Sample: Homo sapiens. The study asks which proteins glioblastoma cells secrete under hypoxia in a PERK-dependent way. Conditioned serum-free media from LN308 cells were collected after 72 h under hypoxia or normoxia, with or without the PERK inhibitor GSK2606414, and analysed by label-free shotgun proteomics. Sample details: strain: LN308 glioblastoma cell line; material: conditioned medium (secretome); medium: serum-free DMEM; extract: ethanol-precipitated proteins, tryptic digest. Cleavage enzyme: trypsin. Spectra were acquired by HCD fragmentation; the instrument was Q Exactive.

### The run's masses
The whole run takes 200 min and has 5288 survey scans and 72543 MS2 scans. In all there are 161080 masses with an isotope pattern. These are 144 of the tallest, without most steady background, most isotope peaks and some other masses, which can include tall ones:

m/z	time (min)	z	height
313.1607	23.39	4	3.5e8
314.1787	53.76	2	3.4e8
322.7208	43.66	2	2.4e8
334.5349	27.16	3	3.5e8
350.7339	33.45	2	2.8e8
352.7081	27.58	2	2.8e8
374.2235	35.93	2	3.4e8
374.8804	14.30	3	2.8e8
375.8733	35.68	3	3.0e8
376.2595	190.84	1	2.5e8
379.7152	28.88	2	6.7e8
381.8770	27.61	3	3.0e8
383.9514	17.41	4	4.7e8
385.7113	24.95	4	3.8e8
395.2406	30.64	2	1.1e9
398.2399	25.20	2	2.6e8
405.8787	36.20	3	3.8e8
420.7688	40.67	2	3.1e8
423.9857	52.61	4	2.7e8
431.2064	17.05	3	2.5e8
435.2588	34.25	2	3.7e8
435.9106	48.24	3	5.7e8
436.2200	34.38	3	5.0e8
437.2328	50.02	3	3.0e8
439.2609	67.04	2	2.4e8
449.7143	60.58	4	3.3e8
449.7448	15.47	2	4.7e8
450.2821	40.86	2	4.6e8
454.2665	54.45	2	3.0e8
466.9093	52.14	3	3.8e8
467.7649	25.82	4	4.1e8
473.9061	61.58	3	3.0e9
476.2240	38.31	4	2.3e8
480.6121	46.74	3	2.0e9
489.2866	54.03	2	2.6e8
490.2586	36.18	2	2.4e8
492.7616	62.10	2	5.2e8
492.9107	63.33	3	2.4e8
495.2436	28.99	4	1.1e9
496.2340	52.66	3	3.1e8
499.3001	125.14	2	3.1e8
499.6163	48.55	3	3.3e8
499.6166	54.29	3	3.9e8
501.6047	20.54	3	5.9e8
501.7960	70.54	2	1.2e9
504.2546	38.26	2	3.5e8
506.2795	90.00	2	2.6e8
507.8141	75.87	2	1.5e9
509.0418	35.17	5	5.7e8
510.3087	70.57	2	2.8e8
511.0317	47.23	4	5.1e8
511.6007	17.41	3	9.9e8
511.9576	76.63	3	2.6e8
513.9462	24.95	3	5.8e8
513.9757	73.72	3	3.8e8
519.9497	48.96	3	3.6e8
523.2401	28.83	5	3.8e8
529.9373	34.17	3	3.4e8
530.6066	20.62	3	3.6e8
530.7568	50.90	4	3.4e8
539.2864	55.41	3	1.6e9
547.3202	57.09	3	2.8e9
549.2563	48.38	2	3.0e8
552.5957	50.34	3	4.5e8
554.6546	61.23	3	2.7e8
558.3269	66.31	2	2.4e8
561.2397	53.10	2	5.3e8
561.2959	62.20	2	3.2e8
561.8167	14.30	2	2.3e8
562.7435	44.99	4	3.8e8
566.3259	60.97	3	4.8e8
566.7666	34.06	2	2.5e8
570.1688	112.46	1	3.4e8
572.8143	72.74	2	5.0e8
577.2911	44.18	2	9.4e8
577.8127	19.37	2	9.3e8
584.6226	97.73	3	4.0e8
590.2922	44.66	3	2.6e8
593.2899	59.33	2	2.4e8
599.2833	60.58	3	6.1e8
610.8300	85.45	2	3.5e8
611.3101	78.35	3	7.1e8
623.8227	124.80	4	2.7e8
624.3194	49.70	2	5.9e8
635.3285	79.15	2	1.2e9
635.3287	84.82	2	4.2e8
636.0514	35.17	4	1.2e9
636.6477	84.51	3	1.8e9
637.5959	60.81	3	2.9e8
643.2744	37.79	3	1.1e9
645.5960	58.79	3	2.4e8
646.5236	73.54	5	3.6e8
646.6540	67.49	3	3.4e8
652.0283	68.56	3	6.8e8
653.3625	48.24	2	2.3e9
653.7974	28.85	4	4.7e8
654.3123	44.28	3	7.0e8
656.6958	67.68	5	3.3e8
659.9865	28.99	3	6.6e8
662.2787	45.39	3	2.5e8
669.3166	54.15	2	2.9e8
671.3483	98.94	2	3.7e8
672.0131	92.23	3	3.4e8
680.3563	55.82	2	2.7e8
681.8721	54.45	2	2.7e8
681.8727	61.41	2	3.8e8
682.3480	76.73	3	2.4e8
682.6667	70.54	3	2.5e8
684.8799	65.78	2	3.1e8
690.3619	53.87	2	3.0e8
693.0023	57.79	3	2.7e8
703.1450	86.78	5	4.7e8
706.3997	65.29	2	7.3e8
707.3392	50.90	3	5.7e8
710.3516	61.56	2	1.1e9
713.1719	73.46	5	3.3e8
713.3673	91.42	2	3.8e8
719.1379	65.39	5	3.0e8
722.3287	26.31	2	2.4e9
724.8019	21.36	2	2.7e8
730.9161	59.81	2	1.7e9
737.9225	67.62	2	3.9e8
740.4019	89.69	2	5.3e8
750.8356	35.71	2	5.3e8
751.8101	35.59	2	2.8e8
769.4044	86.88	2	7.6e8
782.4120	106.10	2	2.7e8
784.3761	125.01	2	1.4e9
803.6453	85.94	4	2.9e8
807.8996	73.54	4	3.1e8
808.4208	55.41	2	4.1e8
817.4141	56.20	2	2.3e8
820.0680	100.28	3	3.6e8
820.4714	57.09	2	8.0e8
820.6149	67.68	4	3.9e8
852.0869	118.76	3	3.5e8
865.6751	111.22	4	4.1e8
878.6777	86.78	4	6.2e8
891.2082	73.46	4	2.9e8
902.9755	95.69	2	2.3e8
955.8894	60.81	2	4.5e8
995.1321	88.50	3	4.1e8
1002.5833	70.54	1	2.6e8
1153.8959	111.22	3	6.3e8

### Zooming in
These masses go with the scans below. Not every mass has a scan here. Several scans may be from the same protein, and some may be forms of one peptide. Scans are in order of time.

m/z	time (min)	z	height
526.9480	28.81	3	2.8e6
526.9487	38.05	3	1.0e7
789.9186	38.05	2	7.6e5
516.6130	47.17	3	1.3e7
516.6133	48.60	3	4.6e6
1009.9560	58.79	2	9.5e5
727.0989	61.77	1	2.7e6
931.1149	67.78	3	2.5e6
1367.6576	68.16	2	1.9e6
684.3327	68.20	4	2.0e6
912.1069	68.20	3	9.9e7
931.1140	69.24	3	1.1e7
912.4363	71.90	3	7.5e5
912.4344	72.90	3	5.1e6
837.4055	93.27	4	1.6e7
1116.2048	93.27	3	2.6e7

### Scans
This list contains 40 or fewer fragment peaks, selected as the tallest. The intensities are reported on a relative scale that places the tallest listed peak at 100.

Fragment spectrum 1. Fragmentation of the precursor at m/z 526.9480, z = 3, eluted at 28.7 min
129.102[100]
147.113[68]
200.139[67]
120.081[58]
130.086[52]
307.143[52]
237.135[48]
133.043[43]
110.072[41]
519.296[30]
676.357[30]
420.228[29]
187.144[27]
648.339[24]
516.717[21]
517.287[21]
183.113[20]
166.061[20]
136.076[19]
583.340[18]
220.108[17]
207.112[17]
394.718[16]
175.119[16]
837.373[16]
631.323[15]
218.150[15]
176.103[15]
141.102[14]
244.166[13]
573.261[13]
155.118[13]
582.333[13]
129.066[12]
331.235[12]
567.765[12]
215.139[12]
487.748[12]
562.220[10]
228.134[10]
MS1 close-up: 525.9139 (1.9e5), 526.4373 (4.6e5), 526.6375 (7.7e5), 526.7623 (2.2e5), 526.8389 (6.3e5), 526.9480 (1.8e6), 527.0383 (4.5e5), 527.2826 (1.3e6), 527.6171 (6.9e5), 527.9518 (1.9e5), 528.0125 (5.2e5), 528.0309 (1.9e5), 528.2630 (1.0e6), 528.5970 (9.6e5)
Matched peaks:
ion	m/z
y1	147.113
y2	307.143
y3	420.228
y4	519.296
y5	648.339
y10(2+)	676.357
b2	228.134
y1-H2O	129.102
y1-NH3	130.086
a2	200.139
imm F	120.081
imm C(cam)	133.043
Ranking: {"NLKK(+57.02)ENFEVLC(+57.02)K": 0.30, "NLK(+57.02)KENFEVLC(+57.02)K": 0.30, "NLKKE(+57.02)NFEVLC(+57.02)K": 0.10}
Too few site-determining ions to place the modification firmly.
Protein: Serotransferrin (TF, Q29443, Bos taurus), a common contaminant, if the peptide is right

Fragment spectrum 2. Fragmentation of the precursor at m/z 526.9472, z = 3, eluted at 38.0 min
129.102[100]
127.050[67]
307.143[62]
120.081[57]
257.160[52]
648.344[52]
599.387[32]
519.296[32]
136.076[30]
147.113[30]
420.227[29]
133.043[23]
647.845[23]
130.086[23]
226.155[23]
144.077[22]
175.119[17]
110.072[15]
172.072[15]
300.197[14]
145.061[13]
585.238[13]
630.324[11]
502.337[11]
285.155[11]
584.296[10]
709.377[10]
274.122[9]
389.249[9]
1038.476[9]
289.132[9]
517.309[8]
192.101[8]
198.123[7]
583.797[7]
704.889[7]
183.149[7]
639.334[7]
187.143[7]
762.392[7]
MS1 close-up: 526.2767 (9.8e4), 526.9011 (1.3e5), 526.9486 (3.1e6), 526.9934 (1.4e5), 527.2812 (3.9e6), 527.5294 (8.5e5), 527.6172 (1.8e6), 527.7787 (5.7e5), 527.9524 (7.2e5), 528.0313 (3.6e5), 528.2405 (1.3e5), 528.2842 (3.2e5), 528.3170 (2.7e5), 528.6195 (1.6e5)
Matched peaks:
ion	m/z
y1	147.113
y2	307.143
y3	420.227
y4	519.296
y5	648.344
y9(2+)	583.797
y10(2+)	647.845
b1	172.072
b2	285.155
y1-H2O	129.102
y1-NH3	130.086
y2-H2O	289.132
y5-H2O	630.324
y10-NH3(2+)	639.334
b3-H2O(2+)	198.123
a1	144.077
a2	257.160
internal LC(+57.02)	274.122
imm F	120.081
imm C(cam)	133.043
y9(2+)+i	584.296
Ranking: {"(+57.02)-NLKKENFEVLC(+57.02)K": 0.85}
Protein: Serotransferrin (TF, Q29443, Bos taurus), a common contaminant

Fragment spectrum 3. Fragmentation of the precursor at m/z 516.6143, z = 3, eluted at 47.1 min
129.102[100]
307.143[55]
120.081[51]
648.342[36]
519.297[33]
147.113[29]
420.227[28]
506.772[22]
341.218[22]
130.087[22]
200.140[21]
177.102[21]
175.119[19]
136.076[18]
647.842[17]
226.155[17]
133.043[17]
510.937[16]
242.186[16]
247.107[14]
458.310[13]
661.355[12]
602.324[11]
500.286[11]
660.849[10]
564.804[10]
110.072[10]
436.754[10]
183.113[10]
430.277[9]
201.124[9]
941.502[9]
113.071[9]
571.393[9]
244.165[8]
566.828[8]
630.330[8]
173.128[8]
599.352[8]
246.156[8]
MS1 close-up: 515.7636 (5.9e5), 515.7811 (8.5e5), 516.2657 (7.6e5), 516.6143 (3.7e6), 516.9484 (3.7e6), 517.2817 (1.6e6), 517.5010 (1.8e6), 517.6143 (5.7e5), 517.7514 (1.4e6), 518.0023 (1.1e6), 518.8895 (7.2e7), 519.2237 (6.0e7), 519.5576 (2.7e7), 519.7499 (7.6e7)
Against scan 2, the neutral mass is about 31.00 Da lighter. Recurring here: that scan's y1, y2, y3, y4, y5 and y10(2+).
Matched peaks:
ion	m/z
y1	147.113
y2	307.143
y3	420.227
y4	519.297
y5	648.342
y10(2+)	647.842
b9(2+)	564.804
y1-H2O	129.102
y1-NH3	130.087
y5-H2O	630.330
b3-NH3(2+)	183.113
a1	113.071
a2	226.155
p-NH3(3+)	510.937
internal LK	242.186
internal KKEN	500.286
imm F	120.081
imm C(cam)	133.043
Ranking: {"(+26.02)-NLKKENFEVLC(+57.02)K": 0.70}
Protein: Serotransferrin (TF, Q29443, Bos taurus), a common contaminant, if the peptide is right

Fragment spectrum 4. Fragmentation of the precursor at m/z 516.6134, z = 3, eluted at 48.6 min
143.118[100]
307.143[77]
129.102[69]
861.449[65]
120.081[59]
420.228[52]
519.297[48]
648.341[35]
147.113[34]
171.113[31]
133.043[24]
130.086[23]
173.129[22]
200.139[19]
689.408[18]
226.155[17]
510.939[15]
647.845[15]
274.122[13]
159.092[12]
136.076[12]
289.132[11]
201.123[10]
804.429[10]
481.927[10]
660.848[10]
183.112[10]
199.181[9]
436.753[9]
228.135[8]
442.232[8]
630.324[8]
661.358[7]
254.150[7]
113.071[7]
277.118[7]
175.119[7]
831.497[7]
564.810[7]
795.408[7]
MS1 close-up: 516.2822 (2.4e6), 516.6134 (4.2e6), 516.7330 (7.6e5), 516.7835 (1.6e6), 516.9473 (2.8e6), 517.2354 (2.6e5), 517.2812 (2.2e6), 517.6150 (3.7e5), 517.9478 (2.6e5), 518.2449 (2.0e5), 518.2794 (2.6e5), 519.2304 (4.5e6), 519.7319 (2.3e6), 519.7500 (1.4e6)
Relative to scan 2, this peptide measures about 31.00 Da lighter. Recurring here: scan 2's y1, y2, y3, y4, y5 and y10(2+). Moved by the same mass: that scan's b2 to 254.150.
Matched peaks:
ion	m/z
y1	147.113
y2	307.143
y3	420.228
y4	519.297
y5	648.341
y6	795.408
y10(2+)	647.845
b2	254.150
b9(2+)	564.810
y1-H2O	129.102
y1-NH3	130.086
y2-H2O	289.132
y5-H2O	630.324
b3-NH3(2+)	183.112
a1	113.071
a2	226.155
p-NH3(3+)	510.939
internal LC(+57.02)	274.122
internal FE	277.118
imm F	120.081
imm C(cam)	133.043
Ranking: {"(+26.02)-NLKKENFEVLC(+57.02)K": 0.75}
Protein: Serotransferrin (TF, Q29443, Bos taurus), a common contaminant, if the peptide is right

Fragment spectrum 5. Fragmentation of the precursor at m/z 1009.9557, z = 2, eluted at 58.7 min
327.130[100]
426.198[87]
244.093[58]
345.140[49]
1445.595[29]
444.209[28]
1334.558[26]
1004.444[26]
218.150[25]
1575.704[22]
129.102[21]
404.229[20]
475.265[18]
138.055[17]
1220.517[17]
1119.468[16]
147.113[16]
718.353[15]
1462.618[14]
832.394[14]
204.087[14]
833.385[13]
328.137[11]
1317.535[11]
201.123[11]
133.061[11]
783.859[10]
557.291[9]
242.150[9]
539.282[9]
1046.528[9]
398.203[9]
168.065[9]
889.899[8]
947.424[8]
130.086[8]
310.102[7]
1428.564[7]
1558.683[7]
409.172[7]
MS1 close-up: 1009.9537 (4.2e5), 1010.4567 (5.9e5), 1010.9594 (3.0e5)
Matched peaks:
ion	m/z
y1	147.113
y2	218.150
y3	404.229
y4	475.265
y6	718.353
y7	832.394
y8	947.424
y9	1004.444
y10	1119.468
y11	1220.517
y12	1334.558
y13	1462.618
y14	1575.704
b2	244.093
b3	345.140
b4	444.209
b5	557.291
y1-H2O	129.102
y1-NH3	130.086
y2-NH3	201.123
y12-NH3	1317.535
y13-NH3	1445.595
y14-NH3	1558.683
b3-H2O	327.130
b4-H2O	426.198
b5-H2O	539.282
internal IQ	242.150
Ranking: {"DQTVIQNTDGN(+0.98)NNEAWAK": 0.70, "DQTVIQNTDGNN(+0.98)NEAWAK": 0.25}
Too few site-determining ions to place the modification firmly.
Protein: Serotransferrin (TF, Q29443, Bos taurus), a common contaminant

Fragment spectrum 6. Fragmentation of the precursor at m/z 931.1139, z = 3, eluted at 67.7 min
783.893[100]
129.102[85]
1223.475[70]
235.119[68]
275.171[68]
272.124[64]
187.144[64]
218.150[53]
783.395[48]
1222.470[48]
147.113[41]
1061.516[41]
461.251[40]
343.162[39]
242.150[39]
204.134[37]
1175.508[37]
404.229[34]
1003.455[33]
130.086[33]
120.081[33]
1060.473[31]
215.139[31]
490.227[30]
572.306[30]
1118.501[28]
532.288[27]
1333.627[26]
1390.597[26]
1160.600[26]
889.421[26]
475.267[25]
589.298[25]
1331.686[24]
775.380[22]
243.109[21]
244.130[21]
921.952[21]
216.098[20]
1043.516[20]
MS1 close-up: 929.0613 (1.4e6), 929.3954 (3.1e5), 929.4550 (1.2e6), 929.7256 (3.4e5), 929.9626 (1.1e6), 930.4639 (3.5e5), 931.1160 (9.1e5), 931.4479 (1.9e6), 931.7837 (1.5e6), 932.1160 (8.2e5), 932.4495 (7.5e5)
Matched peaks:
ion	m/z
y1	147.113
y2	218.150
y3	404.229
y4	475.267
y6	775.380
y7	889.421
y8	1003.455
y9	1060.473
y10	1175.508
y12	1390.597
b3	272.124
b4	343.162
b5	490.227
b6	589.298
b10	1061.516
b11	1160.600
y1-H2O	129.102
y1-NH3	130.086
b10-H2O	1043.516
a3	244.130
internal NT	216.098
internal IQ	242.150
internal QN	243.109
imm F	120.081
Ranking: {"GDVAFVKDQTVIQNTDGNNNE(+57.02)AWAK": 0.65}
Protein: Serotransferrin (TF, Q29443, Bos taurus), a common contaminant, if the peptide is right

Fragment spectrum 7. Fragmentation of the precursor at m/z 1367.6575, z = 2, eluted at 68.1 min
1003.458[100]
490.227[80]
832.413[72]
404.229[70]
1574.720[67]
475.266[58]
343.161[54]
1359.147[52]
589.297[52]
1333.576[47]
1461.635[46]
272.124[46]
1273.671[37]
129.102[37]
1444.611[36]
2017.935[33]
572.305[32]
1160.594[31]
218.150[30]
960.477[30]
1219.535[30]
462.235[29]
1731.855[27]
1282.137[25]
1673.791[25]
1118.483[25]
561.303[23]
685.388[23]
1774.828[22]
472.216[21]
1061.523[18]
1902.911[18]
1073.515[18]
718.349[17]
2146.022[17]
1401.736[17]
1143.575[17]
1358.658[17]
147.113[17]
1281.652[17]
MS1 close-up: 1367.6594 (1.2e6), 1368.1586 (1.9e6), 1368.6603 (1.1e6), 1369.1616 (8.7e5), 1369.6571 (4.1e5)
Matched peaks:
ion	m/z
y1	147.113
y2	218.150
y3	404.229
y4	475.266
y6	718.349
y9	1003.458
y10	1118.483
y11	1219.535
y12	1333.576
y13	1461.635
y14	1574.720
y15	1673.791
y16	1774.828
y18	2017.935
y19	2146.022
y19(2+)	1073.515
b3	272.124
b4	343.161
b5	490.227
b6	589.297
b8	832.413
b9	960.477
b10	1061.523
b11	1160.594
b12	1273.671
b13	1401.736
b16	1731.855
b18	1902.911
y1-H2O	129.102
y13-NH3	1444.611
b5-H2O	472.216
b11-NH3	1143.575
a5	462.235
a6	561.303
p-H2O(2+)	1358.658
p-NH3(2+)	1359.147
Ranking: {"GDVAFVKDQTVIQNTDGNNNEAWAK": 0.99}
Protein: Serotransferrin (TF, Q29443, Bos taurus), a common contaminant

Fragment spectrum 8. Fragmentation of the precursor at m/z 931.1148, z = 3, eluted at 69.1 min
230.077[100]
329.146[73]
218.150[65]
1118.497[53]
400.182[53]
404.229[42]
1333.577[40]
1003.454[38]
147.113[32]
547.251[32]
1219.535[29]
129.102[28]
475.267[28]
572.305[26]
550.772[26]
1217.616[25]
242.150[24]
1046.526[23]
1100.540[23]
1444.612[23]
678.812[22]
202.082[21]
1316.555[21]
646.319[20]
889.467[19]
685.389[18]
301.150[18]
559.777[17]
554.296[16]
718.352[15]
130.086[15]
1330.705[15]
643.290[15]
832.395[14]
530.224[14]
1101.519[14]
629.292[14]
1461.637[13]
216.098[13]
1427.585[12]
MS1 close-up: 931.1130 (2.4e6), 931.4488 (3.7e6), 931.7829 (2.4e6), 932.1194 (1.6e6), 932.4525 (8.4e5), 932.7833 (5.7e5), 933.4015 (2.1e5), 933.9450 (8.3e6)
Relative to scan 7, this peptide measures about 57.02 Da heavier. Shared peaks include that scan's y2, y3, y4, y6, y9, y11, y12 and y13. Shifted by that mass: scan 7's b3 to 329.146, b4 to 400.182, b5 to 547.251, b6 to 646.319, b11 to 1217.616.
Matched peaks:
ion	m/z
y1	147.113
y2	218.150
y3	404.229
y4	475.267
y6	718.352
y7	832.395
y9	1003.454
y11	1219.535
y12	1333.577
y13	1461.637
b2	230.077
b3	329.146
b4	400.182
b5	547.251
b6	646.319
b10(2+)	559.777
b11	1217.616
b12	1330.705
y1-H2O	129.102
y1-NH3	130.086
y12-NH3	1316.555
y13-NH3	1444.612
b10-H2O	1100.540
b10-NH3	1101.519
b10-H2O(2+)	550.772
a2	202.082
a3	301.150
internal NT	216.098
internal IQ	242.150
Ranking: {"(+57.02)-GDVAFVKDQTVIQNTDGNNNEAWAK": 0.70}
Protein: Serotransferrin (TF, Q29443, Bos taurus), a common contaminant, if the peptide is right

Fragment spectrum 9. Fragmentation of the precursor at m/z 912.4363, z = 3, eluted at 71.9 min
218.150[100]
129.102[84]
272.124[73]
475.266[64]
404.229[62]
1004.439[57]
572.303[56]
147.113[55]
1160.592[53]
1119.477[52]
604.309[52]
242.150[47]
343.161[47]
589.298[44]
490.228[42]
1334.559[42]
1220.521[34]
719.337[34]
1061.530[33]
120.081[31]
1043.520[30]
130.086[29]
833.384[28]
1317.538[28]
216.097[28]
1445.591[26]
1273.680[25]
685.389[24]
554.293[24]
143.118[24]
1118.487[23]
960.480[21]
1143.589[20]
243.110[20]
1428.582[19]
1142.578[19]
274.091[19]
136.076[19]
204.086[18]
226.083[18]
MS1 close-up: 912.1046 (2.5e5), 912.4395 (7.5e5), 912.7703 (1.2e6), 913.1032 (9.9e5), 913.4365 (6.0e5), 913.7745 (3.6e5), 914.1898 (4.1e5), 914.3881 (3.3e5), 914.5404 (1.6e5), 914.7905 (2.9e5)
Against scan 7, this peptide measures about 0.99 Da heavier. Shared peaks include scan 7's b9, b10, b11, b12, y1, y2, y3 and y4. Shifted by that mass: that scan's y6 to 719.337, y9 to 1004.439, y10 to 1119.477, y11 to 1220.521, y12 to 1334.559.
Matched peaks:
ion	m/z
y1	147.113
y2	218.150
y3	404.229
y4	475.266
y5	604.309
y6	719.337
y7	833.384
y9	1004.439
y10	1119.477
y11	1220.521
y12	1334.559
b3	272.124
b4	343.161
b5	490.228
b6	589.298
b9	960.480
b10	1061.530
b11	1160.592
b12	1273.680
y1-H2O	129.102
y1-NH3	130.086
y12-NH3	1317.538
y13-NH3	1445.591
b10-H2O	1043.520
b11-H2O	1142.578
internal NT	216.097
internal IQ	242.150
internal QN	243.110
imm F	120.081
b11-H2O+i	1143.589
Ranking: {"GDVAFVKDQTVIQNTDGNNN(+0.98)EAWAK": 0.95}
Protein: Serotransferrin (TF, Q29443, Bos taurus), a common contaminant

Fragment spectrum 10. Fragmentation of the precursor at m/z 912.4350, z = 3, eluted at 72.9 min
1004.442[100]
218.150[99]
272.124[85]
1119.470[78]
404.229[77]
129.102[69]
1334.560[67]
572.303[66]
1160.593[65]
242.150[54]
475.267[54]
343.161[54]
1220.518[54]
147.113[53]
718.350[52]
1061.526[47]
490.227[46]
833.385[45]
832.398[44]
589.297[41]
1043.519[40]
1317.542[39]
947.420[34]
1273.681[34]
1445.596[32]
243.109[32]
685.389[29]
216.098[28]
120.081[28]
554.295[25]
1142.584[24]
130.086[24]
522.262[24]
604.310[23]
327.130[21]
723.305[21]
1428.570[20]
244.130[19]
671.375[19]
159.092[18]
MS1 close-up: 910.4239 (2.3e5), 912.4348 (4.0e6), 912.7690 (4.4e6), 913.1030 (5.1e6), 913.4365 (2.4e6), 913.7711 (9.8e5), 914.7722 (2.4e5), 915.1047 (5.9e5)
Same precursor as scan 9. A modification may sit on another residue here, which would move the fragments between the two sites. Shared peaks include that scan's y2, y3, y4, y5, y9, y10, y11 and y12.
Matched peaks:
ion	m/z
y1	147.113
y2	218.150
y3	404.229
y4	475.267
y5	604.310
y6	718.350
y7	832.398
y8	947.420
y9	1004.442
y10	1119.470
y11	1220.518
y12	1334.560
b3	272.124
b4	343.161
b5	490.227
b6	589.297
b10	1061.526
b11	1160.593
b12	1273.681
y1-H2O	129.102
y1-NH3	130.086
y12-NH3	1317.542
y13-NH3	1445.596
y13-NH3(2+)	723.305
b10-H2O	1043.519
b10-H2O(2+)	522.262
b11-H2O	1142.584
a3	244.130
internal NT	216.098
internal IQ	242.150
internal QN	243.109
imm F	120.081
imm W	159.092
Ranking: {"GDVAFVKDQTVIQNTDGN(+0.98)NNEAWAK": 0.55, "GDVAFVKDQTVIQNTDGNN(+0.98)NEAWAK": 0.40}
Too few site-determining ions to place the modification firmly.
Protein: Serotransferrin (TF, Q29443, Bos taurus), a common contaminant

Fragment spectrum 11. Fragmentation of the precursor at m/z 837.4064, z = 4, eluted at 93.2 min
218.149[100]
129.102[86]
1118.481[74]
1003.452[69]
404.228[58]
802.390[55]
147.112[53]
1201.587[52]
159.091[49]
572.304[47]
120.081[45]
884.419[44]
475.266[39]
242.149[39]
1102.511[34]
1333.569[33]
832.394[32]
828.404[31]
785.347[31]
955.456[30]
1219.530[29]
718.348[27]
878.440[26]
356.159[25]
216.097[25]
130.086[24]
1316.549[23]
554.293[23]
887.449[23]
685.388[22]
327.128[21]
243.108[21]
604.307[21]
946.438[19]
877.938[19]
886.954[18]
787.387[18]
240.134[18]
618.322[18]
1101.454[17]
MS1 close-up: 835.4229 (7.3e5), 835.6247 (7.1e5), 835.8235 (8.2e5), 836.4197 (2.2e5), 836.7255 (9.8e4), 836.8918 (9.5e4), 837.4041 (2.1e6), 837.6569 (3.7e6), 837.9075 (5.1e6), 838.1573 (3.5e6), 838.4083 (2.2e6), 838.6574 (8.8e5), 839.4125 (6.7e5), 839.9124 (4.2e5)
Compared with scan 7, this peptide measures about 612.30 Da heavier. The peaks in common include scan 7's y2, y3, y4, y6, y9, y10, y11 and y12. Shifted by that mass: scan 7's b3 to 884.419 (b8 here), b4 to 955.456 (b9 here), b5 to 1102.511 (b10 here), b6 to 1201.587 (b11 here).
Matched peaks:
ion	m/z
y1	147.112
y2	218.149
y3	404.228
y4	475.266
y5	604.307
y6	718.348
y7	832.394
y8	946.438
y9	1003.452
y10	1118.481
y11	1219.530
y12	1333.569
b3	356.159
b7	785.347
b8	884.419
b9	955.456
b10	1102.511
b11	1201.587
b16(2+)	886.954
y1-H2O	129.102
y1-NH3	130.086
y10-NH3	1101.454
y12-NH3	1316.549
b15-H2O(2+)	828.404
b16-H2O(2+)	877.938
b16-NH3(2+)	878.440
internal NT	216.097
internal IQ	242.149
internal QN	243.108
imm F	120.081
imm W	159.091
b16(2+)+i	887.449
Ranking: {"C(+39.99)LVEKGDVAFVKDQTVIQNTDGNNNEAWAK": 0.70}
Protein: Serotransferrin (TF, Q29443, Bos taurus), a common contaminant, if the peptide is right

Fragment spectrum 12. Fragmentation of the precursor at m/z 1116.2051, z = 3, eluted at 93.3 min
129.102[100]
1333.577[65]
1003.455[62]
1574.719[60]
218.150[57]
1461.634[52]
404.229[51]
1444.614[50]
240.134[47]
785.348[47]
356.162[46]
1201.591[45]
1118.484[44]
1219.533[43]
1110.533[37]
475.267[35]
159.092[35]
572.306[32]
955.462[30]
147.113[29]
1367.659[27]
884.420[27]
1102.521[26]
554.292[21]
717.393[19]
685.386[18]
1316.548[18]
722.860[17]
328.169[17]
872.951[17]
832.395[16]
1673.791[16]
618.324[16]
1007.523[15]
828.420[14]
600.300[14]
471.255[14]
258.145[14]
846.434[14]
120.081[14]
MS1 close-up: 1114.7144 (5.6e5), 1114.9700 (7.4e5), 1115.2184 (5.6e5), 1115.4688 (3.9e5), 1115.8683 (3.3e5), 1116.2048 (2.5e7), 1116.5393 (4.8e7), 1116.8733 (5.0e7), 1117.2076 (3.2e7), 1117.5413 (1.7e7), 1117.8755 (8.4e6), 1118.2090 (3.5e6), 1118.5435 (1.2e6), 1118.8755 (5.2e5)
Relative to scan 7, the neutral mass is about 612.29 Da heavier. Shared peaks include scan 7's y3, y4, y9, y10, y11, y12, y13 and y14. Shifted by that mass: that scan's b3 to 884.420 (b8 here), b4 to 955.462 (b9 here), b5 to 1102.521 (b10 here), b6 to 1201.591 (b11 here).
Matched peaks:
ion	m/z
y1	147.113
y2	218.150
y3	404.229
y4	475.267
y7	832.395
y9	1003.455
y10	1118.484
y11	1219.533
y12	1333.577
y13	1461.634
y14	1574.719
y25(2+)	1367.659
b3	356.162
b7	785.348
b8	884.420
b9	955.462
b10	1102.521
b11	1201.591
b13(2+)	722.860
b18(2+)	1007.523
y1-H2O	129.102
y12-NH3	1316.548
y13-NH3	1444.614
a3	328.169
p-NH3(3+)	1110.533
internal EK-H2O	240.134
internal EK	258.145
internal VKDQ	471.255
imm F	120.081
imm W	159.092
Ranking: {"C(+39.99)LVEKGDVAFVKDQTVIQNTDGNNNEAWAK": 0.70}
Protein: Serotransferrin (TF, Q29443, Bos taurus), a common contaminant, if the peptide is right

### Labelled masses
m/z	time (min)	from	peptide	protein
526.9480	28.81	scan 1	NLKK(+57.02)ENFEVLC(+57.02)K (only a guess)	TF of Bos taurus, a contaminant, if the peptide is right
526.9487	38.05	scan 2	(+57.02)-NLKKENFEVLC(+57.02)K	TF of Bos taurus, a contaminant
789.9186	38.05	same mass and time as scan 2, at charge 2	(+57.02)-NLKKENFEVLC(+57.02)K	TF of Bos taurus, a contaminant
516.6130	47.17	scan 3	(+26.02)-NLKKENFEVLC(+57.02)K (uncertain)	TF of Bos taurus, a contaminant, if the peptide is right
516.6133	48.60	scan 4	(+26.02)-NLKKENFEVLC(+57.02)K (uncertain)	TF of Bos taurus, a contaminant, if the peptide is right
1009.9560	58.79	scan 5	DQTVIQNTDGN(+0.98)NNEAWAK (site uncertain)	TF of Bos taurus, a contaminant
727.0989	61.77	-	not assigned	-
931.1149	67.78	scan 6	GDVAFVKDQTVIQNTDGNNNE(+57.02)AWAK (uncertain)	TF of Bos taurus, a contaminant, if the peptide is right
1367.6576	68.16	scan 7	GDVAFVKDQTVIQNTDGNNNEAWAK	TF of Bos taurus, a contaminant
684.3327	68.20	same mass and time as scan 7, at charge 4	GDVAFVKDQTVIQNTDGNNNEAWAK	TF of Bos taurus, a contaminant
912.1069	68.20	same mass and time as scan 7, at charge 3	GDVAFVKDQTVIQNTDGNNNEAWAK	TF of Bos taurus, a contaminant
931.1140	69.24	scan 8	(+57.02)-GDVAFVKDQTVIQNTDGNNNEAWAK (uncertain)	TF of Bos taurus, a contaminant, if the peptide is right
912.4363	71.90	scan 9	GDVAFVKDQTVIQNTDGNNN(+0.98)EAWAK	TF of Bos taurus, a contaminant
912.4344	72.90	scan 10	GDVAFVKDQTVIQNTDGN(+0.98)NNEAWAK (site uncertain)	TF of Bos taurus, a contaminant
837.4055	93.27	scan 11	C(+39.99)LVEKGDVAFVKDQTVIQNTDGNNNEAWAK (uncertain)	TF of Bos taurus, a contaminant, if the peptide is right
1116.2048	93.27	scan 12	C(+39.99)LVEKGDVAFVKDQTVIQNTDGNNNEAWAK (uncertain)	TF of Bos taurus, a contaminant, if the peptide is right

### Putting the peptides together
- Scans 2, 5, 7, 9 and 10: 3 peptides of Serotransferrin (TF, Q29443, Bos taurus), a common contaminant. These scans cover residues 554-590 of its 704 residues. Scans 1, 3, 4, 6, 8, 11 and 12 may belong here too.